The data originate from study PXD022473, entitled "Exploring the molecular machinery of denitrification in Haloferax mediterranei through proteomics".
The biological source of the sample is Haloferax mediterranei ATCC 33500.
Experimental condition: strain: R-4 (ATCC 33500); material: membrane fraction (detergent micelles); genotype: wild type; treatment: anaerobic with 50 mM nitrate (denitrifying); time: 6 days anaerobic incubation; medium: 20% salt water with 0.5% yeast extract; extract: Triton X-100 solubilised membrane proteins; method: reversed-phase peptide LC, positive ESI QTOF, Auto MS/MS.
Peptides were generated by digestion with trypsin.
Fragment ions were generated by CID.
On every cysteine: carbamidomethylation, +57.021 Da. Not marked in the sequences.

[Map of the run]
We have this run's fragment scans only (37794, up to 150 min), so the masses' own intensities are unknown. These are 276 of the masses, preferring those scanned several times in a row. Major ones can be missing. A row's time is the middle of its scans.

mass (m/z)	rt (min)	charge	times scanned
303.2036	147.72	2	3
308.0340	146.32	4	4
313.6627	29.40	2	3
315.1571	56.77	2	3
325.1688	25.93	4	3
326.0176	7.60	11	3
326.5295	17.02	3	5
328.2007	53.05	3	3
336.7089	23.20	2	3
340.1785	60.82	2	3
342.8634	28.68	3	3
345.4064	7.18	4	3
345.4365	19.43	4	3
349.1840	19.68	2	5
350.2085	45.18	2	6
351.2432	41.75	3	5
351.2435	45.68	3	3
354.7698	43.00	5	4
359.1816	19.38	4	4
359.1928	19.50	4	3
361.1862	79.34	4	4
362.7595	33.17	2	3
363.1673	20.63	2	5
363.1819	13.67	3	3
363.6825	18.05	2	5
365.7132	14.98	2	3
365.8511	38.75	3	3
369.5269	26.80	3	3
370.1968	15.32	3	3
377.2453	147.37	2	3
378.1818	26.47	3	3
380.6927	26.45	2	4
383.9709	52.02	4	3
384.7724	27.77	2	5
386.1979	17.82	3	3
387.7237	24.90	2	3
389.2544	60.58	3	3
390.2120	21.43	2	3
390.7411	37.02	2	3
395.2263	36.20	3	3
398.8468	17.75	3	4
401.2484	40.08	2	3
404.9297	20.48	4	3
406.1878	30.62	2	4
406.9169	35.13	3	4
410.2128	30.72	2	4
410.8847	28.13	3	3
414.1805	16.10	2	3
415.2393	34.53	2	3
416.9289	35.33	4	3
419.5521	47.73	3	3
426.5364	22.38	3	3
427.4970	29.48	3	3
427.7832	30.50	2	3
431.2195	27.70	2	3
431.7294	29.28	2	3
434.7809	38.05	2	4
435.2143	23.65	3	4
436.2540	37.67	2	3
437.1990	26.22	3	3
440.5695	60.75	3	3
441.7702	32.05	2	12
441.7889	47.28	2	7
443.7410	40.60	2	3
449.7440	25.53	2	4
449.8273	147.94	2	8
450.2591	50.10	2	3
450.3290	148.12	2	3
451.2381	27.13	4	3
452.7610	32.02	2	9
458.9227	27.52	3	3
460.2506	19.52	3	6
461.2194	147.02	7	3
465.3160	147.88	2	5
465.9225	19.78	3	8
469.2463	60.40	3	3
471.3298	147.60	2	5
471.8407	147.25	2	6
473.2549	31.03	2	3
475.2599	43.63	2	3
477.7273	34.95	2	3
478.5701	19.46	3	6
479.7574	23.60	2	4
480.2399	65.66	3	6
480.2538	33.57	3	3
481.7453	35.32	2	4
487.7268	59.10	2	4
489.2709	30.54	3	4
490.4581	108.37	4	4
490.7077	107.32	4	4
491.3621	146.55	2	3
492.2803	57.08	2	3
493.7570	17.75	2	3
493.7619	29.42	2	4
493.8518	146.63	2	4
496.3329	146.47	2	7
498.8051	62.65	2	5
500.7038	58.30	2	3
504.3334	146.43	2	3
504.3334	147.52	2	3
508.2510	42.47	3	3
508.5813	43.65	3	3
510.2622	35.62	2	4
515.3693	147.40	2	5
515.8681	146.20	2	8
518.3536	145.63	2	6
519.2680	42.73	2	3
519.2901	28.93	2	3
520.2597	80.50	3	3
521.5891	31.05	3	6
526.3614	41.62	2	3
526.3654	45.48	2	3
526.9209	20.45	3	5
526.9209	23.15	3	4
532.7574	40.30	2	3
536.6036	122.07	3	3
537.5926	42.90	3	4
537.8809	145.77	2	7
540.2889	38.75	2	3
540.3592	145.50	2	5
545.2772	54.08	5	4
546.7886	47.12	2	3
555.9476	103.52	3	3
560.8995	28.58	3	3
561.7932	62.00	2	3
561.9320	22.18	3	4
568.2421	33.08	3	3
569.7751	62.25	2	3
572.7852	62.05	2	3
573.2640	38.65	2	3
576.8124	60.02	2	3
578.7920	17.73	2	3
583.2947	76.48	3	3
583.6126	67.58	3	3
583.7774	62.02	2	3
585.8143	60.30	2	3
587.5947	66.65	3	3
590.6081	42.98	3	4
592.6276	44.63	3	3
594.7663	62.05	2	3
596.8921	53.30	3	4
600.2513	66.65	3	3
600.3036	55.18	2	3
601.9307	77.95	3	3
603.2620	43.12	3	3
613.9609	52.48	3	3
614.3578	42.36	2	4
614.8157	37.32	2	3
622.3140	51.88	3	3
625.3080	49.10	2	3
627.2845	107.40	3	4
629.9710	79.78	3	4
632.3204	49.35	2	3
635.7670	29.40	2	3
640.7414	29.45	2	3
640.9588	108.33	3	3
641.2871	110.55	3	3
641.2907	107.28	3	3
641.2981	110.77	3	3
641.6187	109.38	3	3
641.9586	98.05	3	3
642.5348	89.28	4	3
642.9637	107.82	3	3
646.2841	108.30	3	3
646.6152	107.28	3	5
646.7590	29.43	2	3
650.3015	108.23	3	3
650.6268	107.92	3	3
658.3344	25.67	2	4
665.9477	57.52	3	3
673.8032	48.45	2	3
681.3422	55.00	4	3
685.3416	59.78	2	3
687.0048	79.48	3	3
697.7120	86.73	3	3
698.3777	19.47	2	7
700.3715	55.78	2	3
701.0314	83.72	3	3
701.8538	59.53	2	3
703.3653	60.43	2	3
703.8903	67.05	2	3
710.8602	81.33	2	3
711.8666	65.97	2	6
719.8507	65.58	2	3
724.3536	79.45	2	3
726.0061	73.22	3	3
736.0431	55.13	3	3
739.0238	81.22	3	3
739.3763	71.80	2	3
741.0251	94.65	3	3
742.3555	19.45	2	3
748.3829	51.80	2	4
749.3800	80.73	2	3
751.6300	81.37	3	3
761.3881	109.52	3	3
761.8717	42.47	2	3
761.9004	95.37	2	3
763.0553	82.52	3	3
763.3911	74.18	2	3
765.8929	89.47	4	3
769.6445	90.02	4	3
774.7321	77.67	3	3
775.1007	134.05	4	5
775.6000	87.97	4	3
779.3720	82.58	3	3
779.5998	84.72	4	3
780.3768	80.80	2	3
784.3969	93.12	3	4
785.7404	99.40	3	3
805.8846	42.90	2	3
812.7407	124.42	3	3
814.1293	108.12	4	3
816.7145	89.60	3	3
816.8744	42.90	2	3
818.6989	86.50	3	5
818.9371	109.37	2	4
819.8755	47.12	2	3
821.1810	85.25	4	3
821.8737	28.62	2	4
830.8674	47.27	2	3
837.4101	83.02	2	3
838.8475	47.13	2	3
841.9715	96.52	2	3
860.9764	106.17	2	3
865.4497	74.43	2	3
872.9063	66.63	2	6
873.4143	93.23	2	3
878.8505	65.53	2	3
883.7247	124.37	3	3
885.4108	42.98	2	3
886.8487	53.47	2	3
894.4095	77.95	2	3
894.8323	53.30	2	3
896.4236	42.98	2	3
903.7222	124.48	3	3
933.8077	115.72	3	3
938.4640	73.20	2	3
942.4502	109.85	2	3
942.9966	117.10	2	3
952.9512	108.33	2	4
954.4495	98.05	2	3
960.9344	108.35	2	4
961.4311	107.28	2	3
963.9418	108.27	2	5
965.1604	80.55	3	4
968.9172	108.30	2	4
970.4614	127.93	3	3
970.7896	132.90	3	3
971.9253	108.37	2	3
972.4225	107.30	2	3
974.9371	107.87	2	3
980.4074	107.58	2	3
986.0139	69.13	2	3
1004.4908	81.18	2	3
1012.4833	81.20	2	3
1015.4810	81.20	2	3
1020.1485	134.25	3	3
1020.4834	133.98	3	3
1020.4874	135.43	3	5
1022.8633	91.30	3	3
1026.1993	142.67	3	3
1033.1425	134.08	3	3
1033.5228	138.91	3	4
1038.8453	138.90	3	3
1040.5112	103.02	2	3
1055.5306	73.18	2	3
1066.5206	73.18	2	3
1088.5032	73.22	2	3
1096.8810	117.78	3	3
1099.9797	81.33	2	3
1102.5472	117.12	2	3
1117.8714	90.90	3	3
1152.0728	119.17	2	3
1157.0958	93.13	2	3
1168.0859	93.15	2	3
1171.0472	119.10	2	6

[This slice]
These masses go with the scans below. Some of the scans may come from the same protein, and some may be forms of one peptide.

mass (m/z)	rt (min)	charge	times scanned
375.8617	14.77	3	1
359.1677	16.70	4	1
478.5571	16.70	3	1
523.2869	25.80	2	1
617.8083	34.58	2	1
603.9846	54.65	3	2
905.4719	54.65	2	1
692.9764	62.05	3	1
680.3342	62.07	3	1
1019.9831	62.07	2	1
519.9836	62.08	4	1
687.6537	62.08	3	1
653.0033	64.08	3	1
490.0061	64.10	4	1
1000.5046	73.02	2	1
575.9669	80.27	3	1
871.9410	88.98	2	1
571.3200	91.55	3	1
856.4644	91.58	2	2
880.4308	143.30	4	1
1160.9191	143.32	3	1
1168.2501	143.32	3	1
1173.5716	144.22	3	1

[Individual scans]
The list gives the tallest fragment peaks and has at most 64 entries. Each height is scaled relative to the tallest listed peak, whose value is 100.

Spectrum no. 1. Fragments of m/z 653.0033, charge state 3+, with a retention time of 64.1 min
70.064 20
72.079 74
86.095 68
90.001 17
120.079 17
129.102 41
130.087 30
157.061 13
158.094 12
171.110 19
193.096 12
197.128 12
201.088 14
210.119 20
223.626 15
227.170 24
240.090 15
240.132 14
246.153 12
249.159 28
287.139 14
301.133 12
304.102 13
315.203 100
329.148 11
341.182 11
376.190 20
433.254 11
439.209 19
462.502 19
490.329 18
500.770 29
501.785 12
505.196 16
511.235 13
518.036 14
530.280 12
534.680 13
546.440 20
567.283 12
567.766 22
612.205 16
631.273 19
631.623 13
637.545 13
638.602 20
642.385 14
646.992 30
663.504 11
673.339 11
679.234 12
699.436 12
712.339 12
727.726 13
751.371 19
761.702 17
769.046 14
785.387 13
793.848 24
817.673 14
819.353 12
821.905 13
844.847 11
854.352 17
Match: EKLYELDSDIHLADPAK (0.60)
Protein: ABC transporter substrate-binding protein (HFX_1687, I3R583), if the peptide is right
Marked peaks: {"imm. P": 70.064, "imm. L/I": 86.095, "y1-H2O": 129.102, "y1-NH3": 130.087, "b2-H2O": 240.132, "y3": 315.203, "prec-H2O+++": 646.992, "y14-NH3++": 785.387, "b14++": 821.905}

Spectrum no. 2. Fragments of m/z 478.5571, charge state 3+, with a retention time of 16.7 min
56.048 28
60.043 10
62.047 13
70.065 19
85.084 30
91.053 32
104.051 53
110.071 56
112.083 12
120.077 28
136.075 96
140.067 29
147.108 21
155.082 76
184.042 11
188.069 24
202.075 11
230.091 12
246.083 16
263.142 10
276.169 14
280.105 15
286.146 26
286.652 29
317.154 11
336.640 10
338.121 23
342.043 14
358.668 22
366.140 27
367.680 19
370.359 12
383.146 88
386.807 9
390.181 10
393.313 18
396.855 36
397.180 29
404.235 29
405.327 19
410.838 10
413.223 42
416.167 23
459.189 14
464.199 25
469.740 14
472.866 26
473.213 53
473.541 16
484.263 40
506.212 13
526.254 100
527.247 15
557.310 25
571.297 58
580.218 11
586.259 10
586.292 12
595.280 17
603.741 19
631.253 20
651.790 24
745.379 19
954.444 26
Match: MNHPGYYSAHTR (0.90)
Protein: ABC transporter substrate-binding protein (HFX_1687, I3R583)
Marked peaks: {"imm. S": 60.043, "imm. P": 70.065, "imm. M": 104.051, "imm. H": 110.071, "imm. Y": 136.075, "internal PG": 155.082, "y2": 276.169, "y5++": 286.146, "y6++": 367.680, "b3": 383.146, "y10+++": 396.855, "internal SAHT": 397.180, "y3": 413.223, "prec-NH3+++": 472.866, "y4": 484.263, "y9++": 526.254, "y5": 571.297, "y10-NH3++": 586.259, "y11++": 651.790, "y8": 954.444}

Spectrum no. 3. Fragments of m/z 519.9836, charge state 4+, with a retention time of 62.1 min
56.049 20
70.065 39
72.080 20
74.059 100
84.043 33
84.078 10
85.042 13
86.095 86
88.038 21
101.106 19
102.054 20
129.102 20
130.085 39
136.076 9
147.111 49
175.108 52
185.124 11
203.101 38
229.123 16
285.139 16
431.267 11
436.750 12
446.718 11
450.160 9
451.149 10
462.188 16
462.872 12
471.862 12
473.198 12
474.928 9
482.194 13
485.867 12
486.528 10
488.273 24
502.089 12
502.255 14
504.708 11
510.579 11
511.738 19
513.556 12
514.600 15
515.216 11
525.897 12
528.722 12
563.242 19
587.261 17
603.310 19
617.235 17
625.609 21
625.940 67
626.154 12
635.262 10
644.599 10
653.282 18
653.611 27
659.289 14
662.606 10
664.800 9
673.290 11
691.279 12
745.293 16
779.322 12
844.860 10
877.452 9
Match: TTDALASAIGEGYGEDGGNIK + a calcium ion in place of two protons (+37.947 Da) (site open) (0.40)
Protein: ABC transporter substrate-binding protein (HFX_1687, I3R583), if the peptide is right
Marked peaks: {"y1++": 74.059, "imm. E-H2O": 84.043, "imm. L/I": 86.095, "imm. D": 88.038, "imm. K": 101.106, "imm. E": 102.054, "y1-H2O": 129.102, "y1-NH3": 130.085, "imm. Y": 136.076, "y1": 147.111, "a2": 175.108, "b2": 203.101, "y4": 431.267, "y5": 488.273, "b5": 502.255, "y6": 603.310, "y12++": 617.235, "y16-H2O++": 779.322, "y17++": 844.860}

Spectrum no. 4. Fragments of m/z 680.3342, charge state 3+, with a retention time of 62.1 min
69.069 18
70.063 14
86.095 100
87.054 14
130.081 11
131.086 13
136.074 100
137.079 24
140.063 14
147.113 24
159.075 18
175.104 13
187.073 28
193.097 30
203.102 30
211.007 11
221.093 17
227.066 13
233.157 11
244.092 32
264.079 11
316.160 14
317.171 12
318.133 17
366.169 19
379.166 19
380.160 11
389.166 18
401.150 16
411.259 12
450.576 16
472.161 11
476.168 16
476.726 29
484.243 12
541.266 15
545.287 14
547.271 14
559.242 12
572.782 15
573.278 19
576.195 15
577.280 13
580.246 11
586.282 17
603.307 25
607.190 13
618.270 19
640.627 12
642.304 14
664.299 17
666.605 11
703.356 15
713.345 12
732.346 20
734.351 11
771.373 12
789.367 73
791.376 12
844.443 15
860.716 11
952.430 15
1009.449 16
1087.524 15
Match: TTDALASAIGEGYGEDGGNIK (0.90)
Protein: ABC transporter substrate-binding protein (HFX_1687, I3R583)
Marked peaks: {"imm. L/I": 86.095, "imm. N": 87.054, "imm. Y": 136.074, "imm. Y iso1": 137.079, "y1": 147.113, "internal AS": 159.075, "internal GY-CO": 193.097, "b2": 203.102, "internal GY": 221.093, "internal GEG": 244.092, "b3": 318.133, "b4": 389.166, "y9++": 476.726, "b5-H2O": 484.243, "a6": 545.287, "b6": 573.278, "y6-NH3": 586.282, "y6": 603.307, "b7-H2O": 642.304, "b8-H2O": 713.345, "y7": 732.346, "y8-H2O": 771.373, "y8": 789.367, "b9": 844.443, "y9": 952.430, "y10": 1009.449, "b12": 1087.524}

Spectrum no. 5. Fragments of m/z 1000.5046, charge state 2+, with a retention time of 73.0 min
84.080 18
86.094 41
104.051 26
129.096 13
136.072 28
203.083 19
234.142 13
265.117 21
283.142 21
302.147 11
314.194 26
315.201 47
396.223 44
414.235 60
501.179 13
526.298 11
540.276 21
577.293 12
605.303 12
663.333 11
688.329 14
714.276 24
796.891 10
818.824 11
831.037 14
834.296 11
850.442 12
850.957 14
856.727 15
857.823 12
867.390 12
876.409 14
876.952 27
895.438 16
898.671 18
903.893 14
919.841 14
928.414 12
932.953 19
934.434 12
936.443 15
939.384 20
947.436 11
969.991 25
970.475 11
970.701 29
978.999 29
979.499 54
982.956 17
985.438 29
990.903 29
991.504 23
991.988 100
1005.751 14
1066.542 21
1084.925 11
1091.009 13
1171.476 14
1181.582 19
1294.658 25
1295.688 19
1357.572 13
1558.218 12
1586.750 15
Match: EK[Carbamyl]LYELDSDIHLADPAK (0.35)
Protein: ABC transporter substrate-binding protein (HFX_1687, I3R583), if the peptide is right
Marked peaks: {"imm. K-NH3": 84.080, "imm. L/I": 86.094, "b2-H2O": 283.142, "y3": 315.201, "b3-H2O": 396.223, "b3": 414.235, "b4": 577.293, "b5-H2O": 688.329, "y15++": 850.442, "b7": 934.434, "prec-H2O++": 991.504, "prec-NH3++": 991.988, "y10": 1066.542, "y11": 1181.582, "y12": 1294.658, "y14": 1586.750}

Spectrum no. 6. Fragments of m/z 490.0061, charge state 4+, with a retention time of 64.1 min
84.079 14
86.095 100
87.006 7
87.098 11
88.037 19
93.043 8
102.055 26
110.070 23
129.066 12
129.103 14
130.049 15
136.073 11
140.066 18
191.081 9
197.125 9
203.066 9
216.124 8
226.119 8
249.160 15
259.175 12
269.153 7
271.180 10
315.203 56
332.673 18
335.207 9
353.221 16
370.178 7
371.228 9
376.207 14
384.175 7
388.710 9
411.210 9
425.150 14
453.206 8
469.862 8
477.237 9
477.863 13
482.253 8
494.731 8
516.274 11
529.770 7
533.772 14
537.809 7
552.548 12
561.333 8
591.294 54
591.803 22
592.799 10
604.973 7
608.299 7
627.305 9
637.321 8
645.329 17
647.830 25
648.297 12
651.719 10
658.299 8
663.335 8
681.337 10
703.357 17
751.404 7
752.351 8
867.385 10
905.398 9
Match: EKLYELDSDIHLADPAK (0.90)
Protein: ABC transporter substrate-binding protein (HFX_1687, I3R583)
Marked peaks: {"imm. K-NH3": 84.079, "imm. L/I": 86.095, "imm. L/I iso1": 87.098, "a1": 102.055, "imm. H": 110.070, "y1-H2O": 129.103, "imm. Y": 136.073, "internal DS": 203.066, "y3": 315.203, "b3-H2O": 353.221, "b3": 371.228, "y7++": 376.207, "b6++": 388.710, "internal SDIH": 453.206, "b4-H2O": 516.274, "y10++": 533.772, "y11++": 591.294, "b5-H2O": 645.329, "y12++": 647.830, "b5": 663.335, "y13-H2O++": 703.357, "y7": 751.404}

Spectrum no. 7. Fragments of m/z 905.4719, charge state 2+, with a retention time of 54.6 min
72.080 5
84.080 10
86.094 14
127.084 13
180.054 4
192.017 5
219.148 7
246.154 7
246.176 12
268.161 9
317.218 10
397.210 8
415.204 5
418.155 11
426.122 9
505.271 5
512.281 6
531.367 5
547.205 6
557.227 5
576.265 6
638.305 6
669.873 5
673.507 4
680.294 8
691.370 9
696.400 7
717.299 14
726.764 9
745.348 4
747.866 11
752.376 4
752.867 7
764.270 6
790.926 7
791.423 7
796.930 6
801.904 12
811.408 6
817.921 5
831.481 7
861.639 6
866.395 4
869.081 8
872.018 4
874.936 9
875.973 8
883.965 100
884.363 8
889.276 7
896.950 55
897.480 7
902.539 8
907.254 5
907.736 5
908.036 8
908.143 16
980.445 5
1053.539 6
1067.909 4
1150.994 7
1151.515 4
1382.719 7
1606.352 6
Match: ADLENHEVAK[Carbamyl]ELTAVK (0.35)
Protein: ABC transporter substrate-binding protein (HFX_1687, I3R583), if the peptide is right
Marked peaks: {"imm. V": 72.080, "imm. K-NH3": 84.080, "imm. L/I": 86.094, "y2": 246.176, "y3": 317.218, "b6": 680.294, "y12++": 691.370, "y7": 831.481, "prec-NH3++": 896.950, "y8": 902.539}

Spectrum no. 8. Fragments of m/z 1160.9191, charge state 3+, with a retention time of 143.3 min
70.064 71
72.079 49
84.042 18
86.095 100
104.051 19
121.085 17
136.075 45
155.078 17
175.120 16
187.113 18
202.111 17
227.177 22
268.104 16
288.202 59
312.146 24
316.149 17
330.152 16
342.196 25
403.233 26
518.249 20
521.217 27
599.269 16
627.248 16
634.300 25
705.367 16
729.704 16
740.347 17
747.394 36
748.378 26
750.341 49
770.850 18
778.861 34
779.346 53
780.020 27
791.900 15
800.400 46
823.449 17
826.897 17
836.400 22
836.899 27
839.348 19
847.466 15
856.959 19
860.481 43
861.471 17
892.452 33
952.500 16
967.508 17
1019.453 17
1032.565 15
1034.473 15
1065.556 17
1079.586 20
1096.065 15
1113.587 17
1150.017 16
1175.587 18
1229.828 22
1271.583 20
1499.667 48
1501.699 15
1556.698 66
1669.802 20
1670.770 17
Match: LDYEILLEADPDVLLVLGPMTDYFNIDDIR (0.90)
Protein: ABC transporter substrate-binding protein (HFX_1687, I3R583)
Marked peaks: {"imm. P": 70.064, "imm. V": 72.079, "imm. L/I": 86.095, "imm. M": 104.051, "imm. Y": 136.075, "y1": 175.120, "internal IL": 227.177, "y2": 288.202, "y3": 403.233, "y4": 518.249, "b4": 521.217, "b5": 634.300, "b6": 747.394, "y12++": 750.341, "y13++": 778.861, "y14-NH3++": 826.897, "b7": 860.481, "y7": 892.452, "y19-H2O++": 1096.065, "b10": 1175.587, "y10": 1271.583, "y12": 1499.667, "y13": 1556.698, "y14": 1669.802}

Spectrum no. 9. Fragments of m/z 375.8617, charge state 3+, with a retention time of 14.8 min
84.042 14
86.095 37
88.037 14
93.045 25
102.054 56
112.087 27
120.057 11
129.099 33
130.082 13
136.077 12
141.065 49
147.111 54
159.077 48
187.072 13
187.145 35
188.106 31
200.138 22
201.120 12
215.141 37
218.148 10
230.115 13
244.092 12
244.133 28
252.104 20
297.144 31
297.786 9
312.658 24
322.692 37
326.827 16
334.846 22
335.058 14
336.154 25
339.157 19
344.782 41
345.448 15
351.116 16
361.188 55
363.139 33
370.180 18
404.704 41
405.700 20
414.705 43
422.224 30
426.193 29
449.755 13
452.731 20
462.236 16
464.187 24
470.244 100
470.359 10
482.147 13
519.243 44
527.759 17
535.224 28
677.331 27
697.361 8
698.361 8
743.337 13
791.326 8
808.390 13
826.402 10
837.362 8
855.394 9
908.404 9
Match: ADLENHEVAK (0.90)
Protein: ABC transporter substrate-binding protein (HFX_1687, I3R583)
Marked peaks: {"imm. L/I": 86.095, "imm. E": 102.054, "y1": 147.111, "a2": 159.077, "b2": 187.072, "y2-H2O": 200.138, "y2-NH3": 201.120, "y2": 218.148, "prec-NH3+++": 370.180, "y7-H2O++": 404.704, "y8++": 470.244, "y9-NH3++": 519.243, "y9++": 527.759, "y6": 697.361, "b7-H2O": 791.326, "y7-H2O": 808.390, "y7": 826.402, "b8": 908.404}

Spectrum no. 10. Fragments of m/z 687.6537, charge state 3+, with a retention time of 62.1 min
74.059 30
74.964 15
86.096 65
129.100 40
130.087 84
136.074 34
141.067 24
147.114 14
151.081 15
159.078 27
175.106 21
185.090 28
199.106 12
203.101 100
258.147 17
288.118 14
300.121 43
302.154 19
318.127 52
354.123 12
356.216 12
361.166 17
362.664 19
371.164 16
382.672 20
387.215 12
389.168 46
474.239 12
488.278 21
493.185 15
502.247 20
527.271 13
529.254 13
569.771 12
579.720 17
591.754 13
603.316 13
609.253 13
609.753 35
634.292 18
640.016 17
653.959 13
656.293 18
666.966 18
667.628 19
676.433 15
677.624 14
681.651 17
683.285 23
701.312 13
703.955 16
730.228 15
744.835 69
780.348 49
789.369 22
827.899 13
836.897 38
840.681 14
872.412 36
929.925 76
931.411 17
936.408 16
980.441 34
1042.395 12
Relative to scan 4, the neutral mass is about 21.96 Da heavier. Shared peaks include scan 4's b2, b3, b4, y1, y6 and y8.
Match: TTDALASAIGEGYGEDGGNIK plus a sodium ion in place of a proton (+21.982 Da), site not determined (0.90)
Protein: ABC transporter substrate-binding protein (HFX_1687, I3R583)
Marked peaks: {"y1++": 74.059, "imm. L/I": 86.096, "y1-NH3": 130.087, "imm. Y": 136.074, "y1": 147.114, "a2": 175.106, "b2-H2O": 185.090, "b2": 203.101, "internal TDA": 288.118, "b3-H2O": 300.121, "y6++": 302.154, "b3": 318.127, "b4": 389.168, "y5": 488.278, "b5": 502.247, "y6": 603.316, "y12++": 609.253, "prec-H2O+++": 681.651, "y14++": 701.312, "y15++": 744.835, "y16++": 780.348, "y8": 789.369, "y17-H2O++": 827.899, "y17++": 836.897, "y18++": 872.412, "y19++": 929.925, "y20++": 980.441}

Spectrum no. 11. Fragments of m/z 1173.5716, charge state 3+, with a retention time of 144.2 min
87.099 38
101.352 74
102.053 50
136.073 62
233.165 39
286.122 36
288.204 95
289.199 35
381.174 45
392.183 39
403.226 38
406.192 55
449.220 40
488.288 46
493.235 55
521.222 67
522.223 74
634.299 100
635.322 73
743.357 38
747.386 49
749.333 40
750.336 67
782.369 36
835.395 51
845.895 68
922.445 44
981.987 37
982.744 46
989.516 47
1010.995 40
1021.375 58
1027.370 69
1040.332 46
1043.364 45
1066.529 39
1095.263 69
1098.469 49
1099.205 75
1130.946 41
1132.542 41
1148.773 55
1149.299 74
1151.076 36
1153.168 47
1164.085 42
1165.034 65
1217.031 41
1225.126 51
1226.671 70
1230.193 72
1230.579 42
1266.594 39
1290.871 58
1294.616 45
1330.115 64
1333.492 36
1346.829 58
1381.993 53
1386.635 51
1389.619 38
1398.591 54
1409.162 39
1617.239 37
Match: LDYEILLEADPDVLLVLGPM[Oxidation]TDYFNIDDIR with a sodium ion in place of a proton (+21.982 Da) (unlocalised) (0.30)
Protein: ABC transporter substrate-binding protein (HFX_1687, I3R583), if the peptide is right
Marked peaks: {"imm. E": 102.053, "imm. Y": 136.073, "y2": 288.204, "b3": 392.183, "y3": 403.226, "internal YEI": 406.192, "b4": 521.222, "y4-H2O": 522.223, "b5": 634.299, "y5-H2O": 635.322, "b6": 747.386, "y6-NH3": 750.336, "b8": 989.516, "y18++": 1066.529, "y20-NH3++": 1164.085, "y23++": 1330.115, "y24++": 1386.635}

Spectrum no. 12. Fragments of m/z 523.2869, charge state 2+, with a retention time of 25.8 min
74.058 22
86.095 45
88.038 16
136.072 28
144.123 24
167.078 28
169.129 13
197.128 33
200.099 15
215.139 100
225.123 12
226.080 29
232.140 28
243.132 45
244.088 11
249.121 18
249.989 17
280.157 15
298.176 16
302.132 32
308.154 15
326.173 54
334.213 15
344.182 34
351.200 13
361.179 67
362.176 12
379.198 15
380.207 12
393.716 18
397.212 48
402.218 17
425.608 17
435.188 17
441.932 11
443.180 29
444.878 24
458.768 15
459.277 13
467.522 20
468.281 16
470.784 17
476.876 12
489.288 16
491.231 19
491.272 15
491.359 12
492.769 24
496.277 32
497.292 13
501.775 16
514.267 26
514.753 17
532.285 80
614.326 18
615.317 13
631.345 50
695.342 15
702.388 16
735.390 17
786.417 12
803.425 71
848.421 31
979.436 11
Match: ELTAVK[Carbamyl]EGR (0.90)
Protein: ABC transporter substrate-binding protein (HFX_1687, I3R583)
Marked peaks: {"imm. L/I": 86.095, "a2": 215.139, "b2-H2O": 225.123, "y2": 232.140, "b2": 243.132, "b3-H2O": 326.173, "b3": 344.182, "y3": 361.179, "y7-NH3++": 393.716, "b4-H2O": 397.212, "y7++": 402.218, "y8++": 458.768, "b5-H2O": 496.277, "y4-H2O": 514.267, "y4": 532.285, "y5-NH3": 614.326, "y5": 631.345, "y6": 702.388, "y7-NH3": 786.417, "y7": 803.425}

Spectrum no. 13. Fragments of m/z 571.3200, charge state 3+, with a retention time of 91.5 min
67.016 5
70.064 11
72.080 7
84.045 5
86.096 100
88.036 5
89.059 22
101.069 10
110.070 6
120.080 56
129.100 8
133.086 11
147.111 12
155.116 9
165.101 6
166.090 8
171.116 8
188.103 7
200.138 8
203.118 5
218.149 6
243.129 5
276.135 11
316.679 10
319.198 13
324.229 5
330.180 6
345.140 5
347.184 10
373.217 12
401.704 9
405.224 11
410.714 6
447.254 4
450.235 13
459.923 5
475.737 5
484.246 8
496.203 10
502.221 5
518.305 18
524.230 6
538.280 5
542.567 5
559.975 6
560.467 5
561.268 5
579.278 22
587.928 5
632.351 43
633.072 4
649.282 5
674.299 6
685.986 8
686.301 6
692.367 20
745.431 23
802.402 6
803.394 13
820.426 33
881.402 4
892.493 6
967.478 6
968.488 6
Match: HGPLLNLFQIEMTAK (0.90)
Protein: ABC transporter substrate-binding protein (HFX_1687, I3R583)
Marked peaks: {"imm. P": 70.064, "imm. E-H2O": 84.045, "imm. L/I": 86.096, "imm. Q": 101.069, "imm. H": 110.070, "imm. F": 120.080, "y1": 147.111, "y2-H2O": 200.138, "b4++": 203.118, "y2": 218.149, "internal FQ": 276.135, "b6++": 316.679, "y3": 319.198, "internal PLL": 324.229, "b7++": 373.217, "y7-H2O++": 401.704, "b4": 405.224, "y7++": 410.714, "y4": 450.235, "y8-NH3++": 475.737, "y8++": 484.246, "b5": 518.305, "y5-H2O": 561.268, "y5": 579.278, "b6": 632.351, "y6": 692.367, "b7": 745.431, "y7-H2O": 802.402, "y7-NH3": 803.394, "y7": 820.426, "b8": 892.493, "y8": 967.478, "y8 iso1": 968.488}

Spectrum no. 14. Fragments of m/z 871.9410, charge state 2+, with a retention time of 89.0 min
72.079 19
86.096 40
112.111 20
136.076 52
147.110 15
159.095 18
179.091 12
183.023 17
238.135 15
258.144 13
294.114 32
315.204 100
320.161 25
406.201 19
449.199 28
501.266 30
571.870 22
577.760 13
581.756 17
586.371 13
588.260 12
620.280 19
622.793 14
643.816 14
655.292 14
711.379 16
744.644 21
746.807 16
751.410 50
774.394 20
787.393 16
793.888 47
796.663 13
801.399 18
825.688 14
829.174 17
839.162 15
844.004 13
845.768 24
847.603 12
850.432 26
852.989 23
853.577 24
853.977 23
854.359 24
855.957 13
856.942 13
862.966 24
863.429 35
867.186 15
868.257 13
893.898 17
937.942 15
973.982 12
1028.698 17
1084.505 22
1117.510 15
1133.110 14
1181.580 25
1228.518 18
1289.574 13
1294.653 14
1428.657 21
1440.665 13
Against scan 6, this peptide measures about 214.13 Da lighter. Shared peaks include that scan's y3 and y7. Shifted by that mass: scan 6's b5 to 449.199 (b3 here).
Match: [Carbamyl]-LYELDSDIHLADPAK (0.85)
Protein: ABC transporter substrate-binding protein (HFX_1687, I3R583)
Marked peaks: {"imm. L/I": 86.096, "imm. Y": 136.076, "y1": 147.110, "y3": 315.204, "b2": 320.161, "b3": 449.199, "y5": 501.266, "y7": 751.410, "y14++": 793.888, "prec-NH3++": 863.429, "y11": 1181.580, "y12": 1294.653, "b12": 1428.657}

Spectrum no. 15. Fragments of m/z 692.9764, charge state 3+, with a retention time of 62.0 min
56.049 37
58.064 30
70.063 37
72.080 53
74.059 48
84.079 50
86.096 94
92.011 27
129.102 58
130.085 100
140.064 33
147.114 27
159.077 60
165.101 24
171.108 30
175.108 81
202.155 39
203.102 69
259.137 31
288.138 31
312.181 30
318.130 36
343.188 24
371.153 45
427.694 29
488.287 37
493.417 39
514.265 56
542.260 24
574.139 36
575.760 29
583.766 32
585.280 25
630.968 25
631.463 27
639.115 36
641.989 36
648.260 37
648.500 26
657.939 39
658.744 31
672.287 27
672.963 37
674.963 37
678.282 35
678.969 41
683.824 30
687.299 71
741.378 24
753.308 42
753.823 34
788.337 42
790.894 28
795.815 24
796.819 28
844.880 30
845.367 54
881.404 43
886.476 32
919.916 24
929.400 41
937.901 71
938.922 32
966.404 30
Match: TTDALASAIGEGYGEDGGNIK and a calcium ion in place of two protons (+37.947 Da), position not fixed by the fragments (0.35)
Protein: ABC transporter substrate-binding protein (HFX_1687, I3R583), if the peptide is right
Marked peaks: {"imm. L/I": 86.096, "y1-H2O": 129.102, "y1-NH3": 130.085, "y1": 147.114, "a2": 175.108, "b2": 203.102, "b3": 318.130, "b4-H2O": 371.153, "y5": 488.287, "prec-NH3+++": 687.299, "y16++": 788.337, "y17++": 844.880, "y19-NH3++": 929.400, "y19++": 937.901}

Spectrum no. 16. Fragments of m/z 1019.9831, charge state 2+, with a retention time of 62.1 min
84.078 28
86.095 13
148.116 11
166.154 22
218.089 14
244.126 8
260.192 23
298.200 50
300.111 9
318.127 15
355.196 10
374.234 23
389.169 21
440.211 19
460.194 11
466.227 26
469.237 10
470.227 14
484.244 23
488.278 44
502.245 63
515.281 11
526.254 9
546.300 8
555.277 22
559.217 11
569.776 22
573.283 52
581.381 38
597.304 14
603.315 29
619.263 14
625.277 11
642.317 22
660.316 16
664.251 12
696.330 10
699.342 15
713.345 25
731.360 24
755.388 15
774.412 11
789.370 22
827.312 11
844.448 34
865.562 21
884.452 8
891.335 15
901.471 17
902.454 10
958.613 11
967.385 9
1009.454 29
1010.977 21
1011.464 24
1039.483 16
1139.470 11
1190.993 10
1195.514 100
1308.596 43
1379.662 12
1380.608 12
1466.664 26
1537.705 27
The same neutral mass as scan 4, in a different charge state and at about the same time. Shared peaks include that scan's b3, b4, b6, b9, y6, y8 and y10.
Match: TTDALASAIGEGYGEDGGNIK (0.99)
Protein: ABC transporter substrate-binding protein (HFX_1687, I3R583)
Marked peaks: {"imm. L/I": 86.095, "y2": 260.192, "b3": 318.127, "y3": 374.234, "b4": 389.169, "b5-H2O": 484.244, "y5": 488.278, "b5": 502.245, "b6-H2O": 555.277, "b6": 573.283, "y6": 603.315, "b7-H2O": 642.317, "b7": 660.316, "b8-H2O": 713.345, "b8": 731.360, "y8": 789.370, "b9": 844.448, "b10": 901.471, "y10": 1009.454, "prec-H2O++": 1010.977, "prec-NH3++": 1011.464, "y12": 1195.514, "y13": 1308.596, "y14": 1379.662, "y15": 1466.664, "y16": 1537.705}

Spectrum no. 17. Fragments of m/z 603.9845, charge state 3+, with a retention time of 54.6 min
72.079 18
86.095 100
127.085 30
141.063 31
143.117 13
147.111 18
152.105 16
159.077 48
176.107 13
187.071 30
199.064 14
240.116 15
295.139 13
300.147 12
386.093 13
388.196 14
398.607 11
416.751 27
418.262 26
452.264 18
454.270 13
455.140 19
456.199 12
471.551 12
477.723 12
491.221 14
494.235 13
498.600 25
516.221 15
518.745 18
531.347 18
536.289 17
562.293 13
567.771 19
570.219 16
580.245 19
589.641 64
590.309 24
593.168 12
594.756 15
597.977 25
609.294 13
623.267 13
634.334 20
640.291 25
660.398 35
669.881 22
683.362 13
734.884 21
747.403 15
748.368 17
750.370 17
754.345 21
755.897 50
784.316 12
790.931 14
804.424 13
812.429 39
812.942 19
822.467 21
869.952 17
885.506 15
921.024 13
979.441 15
Relative to scan 9, this peptide measures about 684.37 Da heavier. The peaks in common include scan 9's b2 and y1. Moved by the same mass, divided by the ion's charge: scan 9's y8++ to 812.429 (y14++ here), y9++ to 869.952 (y15++ here).
Match: ADLENHEVAK[Carbamyl]ELTAVK (0.90)
Protein: ABC transporter substrate-binding protein (HFX_1687, I3R583)
Marked peaks: {"imm. V": 72.079, "imm. L/I": 86.095, "y1": 147.111, "a2": 159.077, "b2": 187.071, "y4": 418.262, "internal LENH": 494.235, "y5": 531.347, "prec-H2O+++": 597.977, "b11++": 640.291, "y6": 660.398, "y13++": 755.897, "y14++": 812.429, "y15++": 869.952, "y8-NH3": 885.506, "b9": 979.441}

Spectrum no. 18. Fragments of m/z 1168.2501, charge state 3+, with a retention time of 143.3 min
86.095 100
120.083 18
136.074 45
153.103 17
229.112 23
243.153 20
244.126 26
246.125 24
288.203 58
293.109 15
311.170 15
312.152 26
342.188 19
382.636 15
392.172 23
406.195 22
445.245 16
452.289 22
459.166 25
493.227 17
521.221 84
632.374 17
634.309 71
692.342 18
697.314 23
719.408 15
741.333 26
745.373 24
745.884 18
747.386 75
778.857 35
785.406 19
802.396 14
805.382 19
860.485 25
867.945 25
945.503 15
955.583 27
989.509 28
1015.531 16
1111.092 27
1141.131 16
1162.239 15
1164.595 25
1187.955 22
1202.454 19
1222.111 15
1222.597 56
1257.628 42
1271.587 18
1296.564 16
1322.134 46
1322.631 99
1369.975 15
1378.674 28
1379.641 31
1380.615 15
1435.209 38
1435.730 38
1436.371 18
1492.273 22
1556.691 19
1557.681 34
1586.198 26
Match: LDYEILLEADPDVLLVLGPMTDYFNIDDIR, carrying a sodium ion in place of a proton (+21.982 Da) at an undetermined site (0.40)
Protein: ABC transporter substrate-binding protein (HFX_1687, I3R583), if the peptide is right
Marked peaks: {"imm. L/I": 86.095, "imm. F": 120.083, "imm. Y": 136.074, "y2": 288.203, "internal YEI": 406.195, "a4": 493.227, "b4": 521.221, "b5": 634.309, "y12-H2O++": 741.333, "y6": 745.373, "b6": 747.386, "y13++": 778.857, "b7": 860.485, "b8": 989.509, "prec-H2O+++": 1162.239, "y20++": 1164.595, "y21++": 1222.111, "y22++": 1257.628, "y10": 1271.587, "y23++": 1322.134, "y23++ iso1": 1322.631, "y24++": 1378.674, "y25++": 1435.209, "y13": 1556.691, "y13 iso1": 1557.681}

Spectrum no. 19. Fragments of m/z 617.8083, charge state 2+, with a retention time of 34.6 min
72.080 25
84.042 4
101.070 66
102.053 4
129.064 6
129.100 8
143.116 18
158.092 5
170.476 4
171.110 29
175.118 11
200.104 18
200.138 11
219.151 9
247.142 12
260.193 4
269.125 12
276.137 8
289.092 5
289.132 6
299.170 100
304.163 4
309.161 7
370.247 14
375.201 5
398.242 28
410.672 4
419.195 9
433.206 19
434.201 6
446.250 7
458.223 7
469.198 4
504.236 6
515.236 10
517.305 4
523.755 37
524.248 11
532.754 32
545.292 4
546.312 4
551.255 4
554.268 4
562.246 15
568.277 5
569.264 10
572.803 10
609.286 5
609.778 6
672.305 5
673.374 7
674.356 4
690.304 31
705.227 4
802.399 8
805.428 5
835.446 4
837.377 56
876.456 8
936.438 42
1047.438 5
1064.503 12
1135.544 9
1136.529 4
Match: VAQVFQEEER (0.99)
Protein: ABC transporter substrate-binding protein (HFX_1687, I3R583)
Marked peaks: {"imm. V": 72.080, "imm. Q": 101.070, "a2": 143.116, "y1-NH3": 158.092, "b2": 171.110, "y1": 175.118, "internal AQ": 200.104, "internal VF-CO": 219.151, "internal VF": 247.142, "internal FQ": 276.137, "b3": 299.170, "y2": 304.163, "a4": 370.247, "internal QVF": 375.201, "b4": 398.242, "y6-NH3++": 410.672, "y6++": 419.195, "y3": 433.206, "y8-H2O++": 523.755, "y8-NH3++": 524.248, "y8++": 532.754, "y4": 562.246, "y9++": 568.277, "prec-NH3++": 609.286, "y5-H2O": 672.305, "b6": 673.374, "y5": 690.304, "b7": 802.399, "y6": 837.377, "y7": 936.438, "y8": 1064.503, "y9": 1135.544}

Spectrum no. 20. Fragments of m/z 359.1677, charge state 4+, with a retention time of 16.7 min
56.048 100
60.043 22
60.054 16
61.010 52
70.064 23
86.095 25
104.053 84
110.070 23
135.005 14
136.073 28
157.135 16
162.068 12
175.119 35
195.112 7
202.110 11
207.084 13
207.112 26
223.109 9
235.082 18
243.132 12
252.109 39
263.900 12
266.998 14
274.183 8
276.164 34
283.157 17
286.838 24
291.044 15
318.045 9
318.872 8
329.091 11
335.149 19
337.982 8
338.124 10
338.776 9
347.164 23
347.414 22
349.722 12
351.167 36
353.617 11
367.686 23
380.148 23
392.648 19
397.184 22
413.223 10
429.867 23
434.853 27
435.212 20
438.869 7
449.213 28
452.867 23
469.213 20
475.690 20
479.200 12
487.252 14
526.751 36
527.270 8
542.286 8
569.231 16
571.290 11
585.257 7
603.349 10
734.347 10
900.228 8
Same neutral mass as scan 2, in a different charge state and at about the same time. Shared peaks include that scan's y2, y3, y5 and y6++.
Match: MNHPGYYSAHTR (0.99)
Protein: ABC transporter substrate-binding protein (HFX_1687, I3R583)
Marked peaks: {"imm. S": 60.043, "imm. P": 70.064, "imm. M": 104.053, "imm. H": 110.070, "imm. Y": 136.073, "y1": 175.119, "y3++": 207.112, "y2": 276.164, "y9+++": 351.167, "y6++": 367.686, "y3": 413.223, "y7++": 449.213, "y8-NH3++": 469.213, "b8++": 475.690, "y5": 571.290, "y6": 734.347}

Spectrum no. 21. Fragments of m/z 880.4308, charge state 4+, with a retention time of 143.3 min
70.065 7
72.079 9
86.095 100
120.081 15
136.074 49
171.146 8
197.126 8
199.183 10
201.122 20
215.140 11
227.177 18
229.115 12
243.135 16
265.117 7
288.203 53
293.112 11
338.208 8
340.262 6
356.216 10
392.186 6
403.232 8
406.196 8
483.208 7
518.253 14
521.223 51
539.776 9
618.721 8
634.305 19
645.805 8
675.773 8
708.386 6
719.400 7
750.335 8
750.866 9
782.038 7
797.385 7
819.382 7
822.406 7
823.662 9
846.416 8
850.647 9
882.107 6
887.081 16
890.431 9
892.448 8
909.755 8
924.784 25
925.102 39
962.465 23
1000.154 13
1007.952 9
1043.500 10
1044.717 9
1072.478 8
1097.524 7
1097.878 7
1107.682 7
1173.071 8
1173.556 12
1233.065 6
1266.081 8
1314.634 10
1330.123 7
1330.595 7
Match: LDYEILLEADPDVLLVLGPMTDYFNIDDIR + a calcium ion in place of two protons (+37.947 Da) (site open) (0.40)
Protein: ABC transporter substrate-binding protein (HFX_1687, I3R583), if the peptide is right
Marked peaks: {"imm. P": 70.065, "imm. V": 72.079, "imm. L/I": 86.095, "imm. F": 120.081, "imm. Y": 136.074, "a2": 201.122, "internal EI-CO": 215.140, "internal IL": 227.177, "b2": 229.115, "internal EI": 243.135, "internal YE-CO": 265.117, "y2": 288.203, "internal YE": 293.112, "internal EIL-H2O": 338.208, "internal EIL": 356.216, "b3": 392.186, "y3": 403.232, "internal YEI": 406.196, "y4": 518.253, "b4": 521.223, "b5": 634.305, "y12++": 750.335, "y7": 892.448, "y23++": 1330.123}

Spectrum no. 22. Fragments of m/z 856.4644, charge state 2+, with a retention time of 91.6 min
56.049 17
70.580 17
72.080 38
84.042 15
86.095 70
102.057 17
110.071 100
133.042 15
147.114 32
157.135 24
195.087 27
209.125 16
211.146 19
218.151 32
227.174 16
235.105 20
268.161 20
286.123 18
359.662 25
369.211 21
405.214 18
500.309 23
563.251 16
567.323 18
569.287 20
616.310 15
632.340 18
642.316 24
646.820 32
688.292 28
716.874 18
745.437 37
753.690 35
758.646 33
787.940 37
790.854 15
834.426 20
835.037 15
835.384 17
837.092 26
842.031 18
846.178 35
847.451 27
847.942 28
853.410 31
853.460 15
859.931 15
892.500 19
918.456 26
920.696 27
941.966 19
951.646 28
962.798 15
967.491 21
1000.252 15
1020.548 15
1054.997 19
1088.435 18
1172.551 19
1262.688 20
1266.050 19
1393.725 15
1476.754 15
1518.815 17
The same neutral mass as scan 13, in a different charge state and at about the same time. Recurring here: that scan's b6, b7, b8, y1, y2 and y8.
Match: HGPLLNLFQIEMTAK (0.99)
Protein: ABC transporter substrate-binding protein (HFX_1687, I3R583)
Marked peaks: {"imm. L/I": 86.095, "imm. H": 110.071, "y1": 147.114, "b2": 195.087, "y2": 218.151, "b10++": 567.323, "b6": 632.340, "b7": 745.437, "y14++": 787.940, "prec-H2O++": 847.451, "prec-NH3++": 847.942, "b8": 892.500, "y8": 967.491, "b9": 1020.548, "b11": 1262.688, "b12": 1393.725, "b13-H2O": 1476.754}

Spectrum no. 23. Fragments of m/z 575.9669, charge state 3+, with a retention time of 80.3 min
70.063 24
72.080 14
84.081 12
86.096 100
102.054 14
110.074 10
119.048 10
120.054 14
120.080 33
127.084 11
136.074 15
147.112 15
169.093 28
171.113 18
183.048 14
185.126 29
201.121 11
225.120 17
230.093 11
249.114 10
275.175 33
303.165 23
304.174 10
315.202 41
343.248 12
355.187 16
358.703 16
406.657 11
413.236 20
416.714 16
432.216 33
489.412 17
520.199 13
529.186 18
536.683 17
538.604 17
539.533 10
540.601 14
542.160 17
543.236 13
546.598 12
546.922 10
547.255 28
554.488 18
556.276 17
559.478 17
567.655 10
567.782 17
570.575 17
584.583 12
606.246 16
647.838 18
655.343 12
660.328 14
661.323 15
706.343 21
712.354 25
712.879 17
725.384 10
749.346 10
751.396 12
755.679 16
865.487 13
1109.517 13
Match: unknown

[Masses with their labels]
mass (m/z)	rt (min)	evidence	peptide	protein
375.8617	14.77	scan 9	ADLENHEVAK	ABC transporter substrate-binding protein (I3R583)
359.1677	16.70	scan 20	MNHPGYYSAHTR	ABC transporter substrate-binding protein (I3R583)
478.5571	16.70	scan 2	MNHPGYYSAHTR	ABC transporter substrate-binding protein (I3R583)
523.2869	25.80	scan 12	ELTAVK[Carbamyl]EGR	ABC transporter substrate-binding protein (I3R583)
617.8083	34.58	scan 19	VAQVFQEEER	ABC transporter substrate-binding protein (I3R583)
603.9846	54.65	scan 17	ADLENHEVAK[Carbamyl]ELTAVK	ABC transporter substrate-binding protein (I3R583)
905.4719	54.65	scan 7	ADLENHEVAK[Carbamyl]ELTAVK (only a guess)	ABC transporter substrate-binding protein (I3R583), if the peptide is right
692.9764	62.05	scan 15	TTDALASAIGEGYGEDGGNIK with a calcium ion in place of two protons (+37.947 Da) (unlocalised) (only a guess)	ABC transporter substrate-binding protein (I3R583), if the peptide is right
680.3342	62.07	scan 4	TTDALASAIGEGYGEDGGNIK	ABC transporter substrate-binding protein (I3R583)
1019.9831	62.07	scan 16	TTDALASAIGEGYGEDGGNIK	ABC transporter substrate-binding protein (I3R583)
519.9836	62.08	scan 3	TTDALASAIGEGYGEDGGNIK with a calcium ion in place of two protons (+37.947 Da); the site is not settled (only a guess)	ABC transporter substrate-binding protein (I3R583), if the peptide is right
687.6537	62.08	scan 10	TTDALASAIGEGYGEDGGNIK plus a sodium ion in place of a proton (+21.982 Da), site not determined	ABC transporter substrate-binding protein (I3R583)
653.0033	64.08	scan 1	EKLYELDSDIHLADPAK (uncertain)	ABC transporter substrate-binding protein (I3R583), if the peptide is right
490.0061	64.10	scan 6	EKLYELDSDIHLADPAK	ABC transporter substrate-binding protein (I3R583)
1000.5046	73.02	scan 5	EK[Carbamyl]LYELDSDIHLADPAK (only a guess)	ABC transporter substrate-binding protein (I3R583), if the peptide is right
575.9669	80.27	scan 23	not assigned	-
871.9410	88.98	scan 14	[Carbamyl]-LYELDSDIHLADPAK	ABC transporter substrate-binding protein (I3R583)
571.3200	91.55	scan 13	HGPLLNLFQIEMTAK	ABC transporter substrate-binding protein (I3R583)
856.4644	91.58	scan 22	HGPLLNLFQIEMTAK	ABC transporter substrate-binding protein (I3R583)
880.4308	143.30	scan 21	LDYEILLEADPDVLLVLGPMTDYFNIDDIR and a calcium ion in place of two protons (+37.947 Da), position not fixed by the fragments (only a guess)	ABC transporter substrate-binding protein (I3R583), if the peptide is right
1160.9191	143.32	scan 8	LDYEILLEADPDVLLVLGPMTDYFNIDDIR	ABC transporter substrate-binding protein (I3R583)
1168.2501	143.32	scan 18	LDYEILLEADPDVLLVLGPMTDYFNIDDIR and a sodium ion in place of a proton (+21.982 Da), position not fixed by the fragments (only a guess)	ABC transporter substrate-binding protein (I3R583), if the peptide is right
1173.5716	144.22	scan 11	LDYEILLEADPDVLLVLGPM[Oxidation]TDYFNIDDIR with a sodium ion in place of a proton (+21.982 Da) (unlocalised) (only a guess)	ABC transporter substrate-binding protein (I3R583), if the peptide is right

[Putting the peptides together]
- Scans 2, 4, 6, 8, 9, 10, 12, 13, 14, 16, 17, 19, 20 and 22: 10 peptides of ABC transporter substrate-binding protein (HFX_1687, I3R583). These scans cover residues 130-146, 200-209, 254-265, 269-338 and 347-361 of its 404 residues. Scans 1, 3, 5, 7, 11, 15, 18 and 21 may belong here too.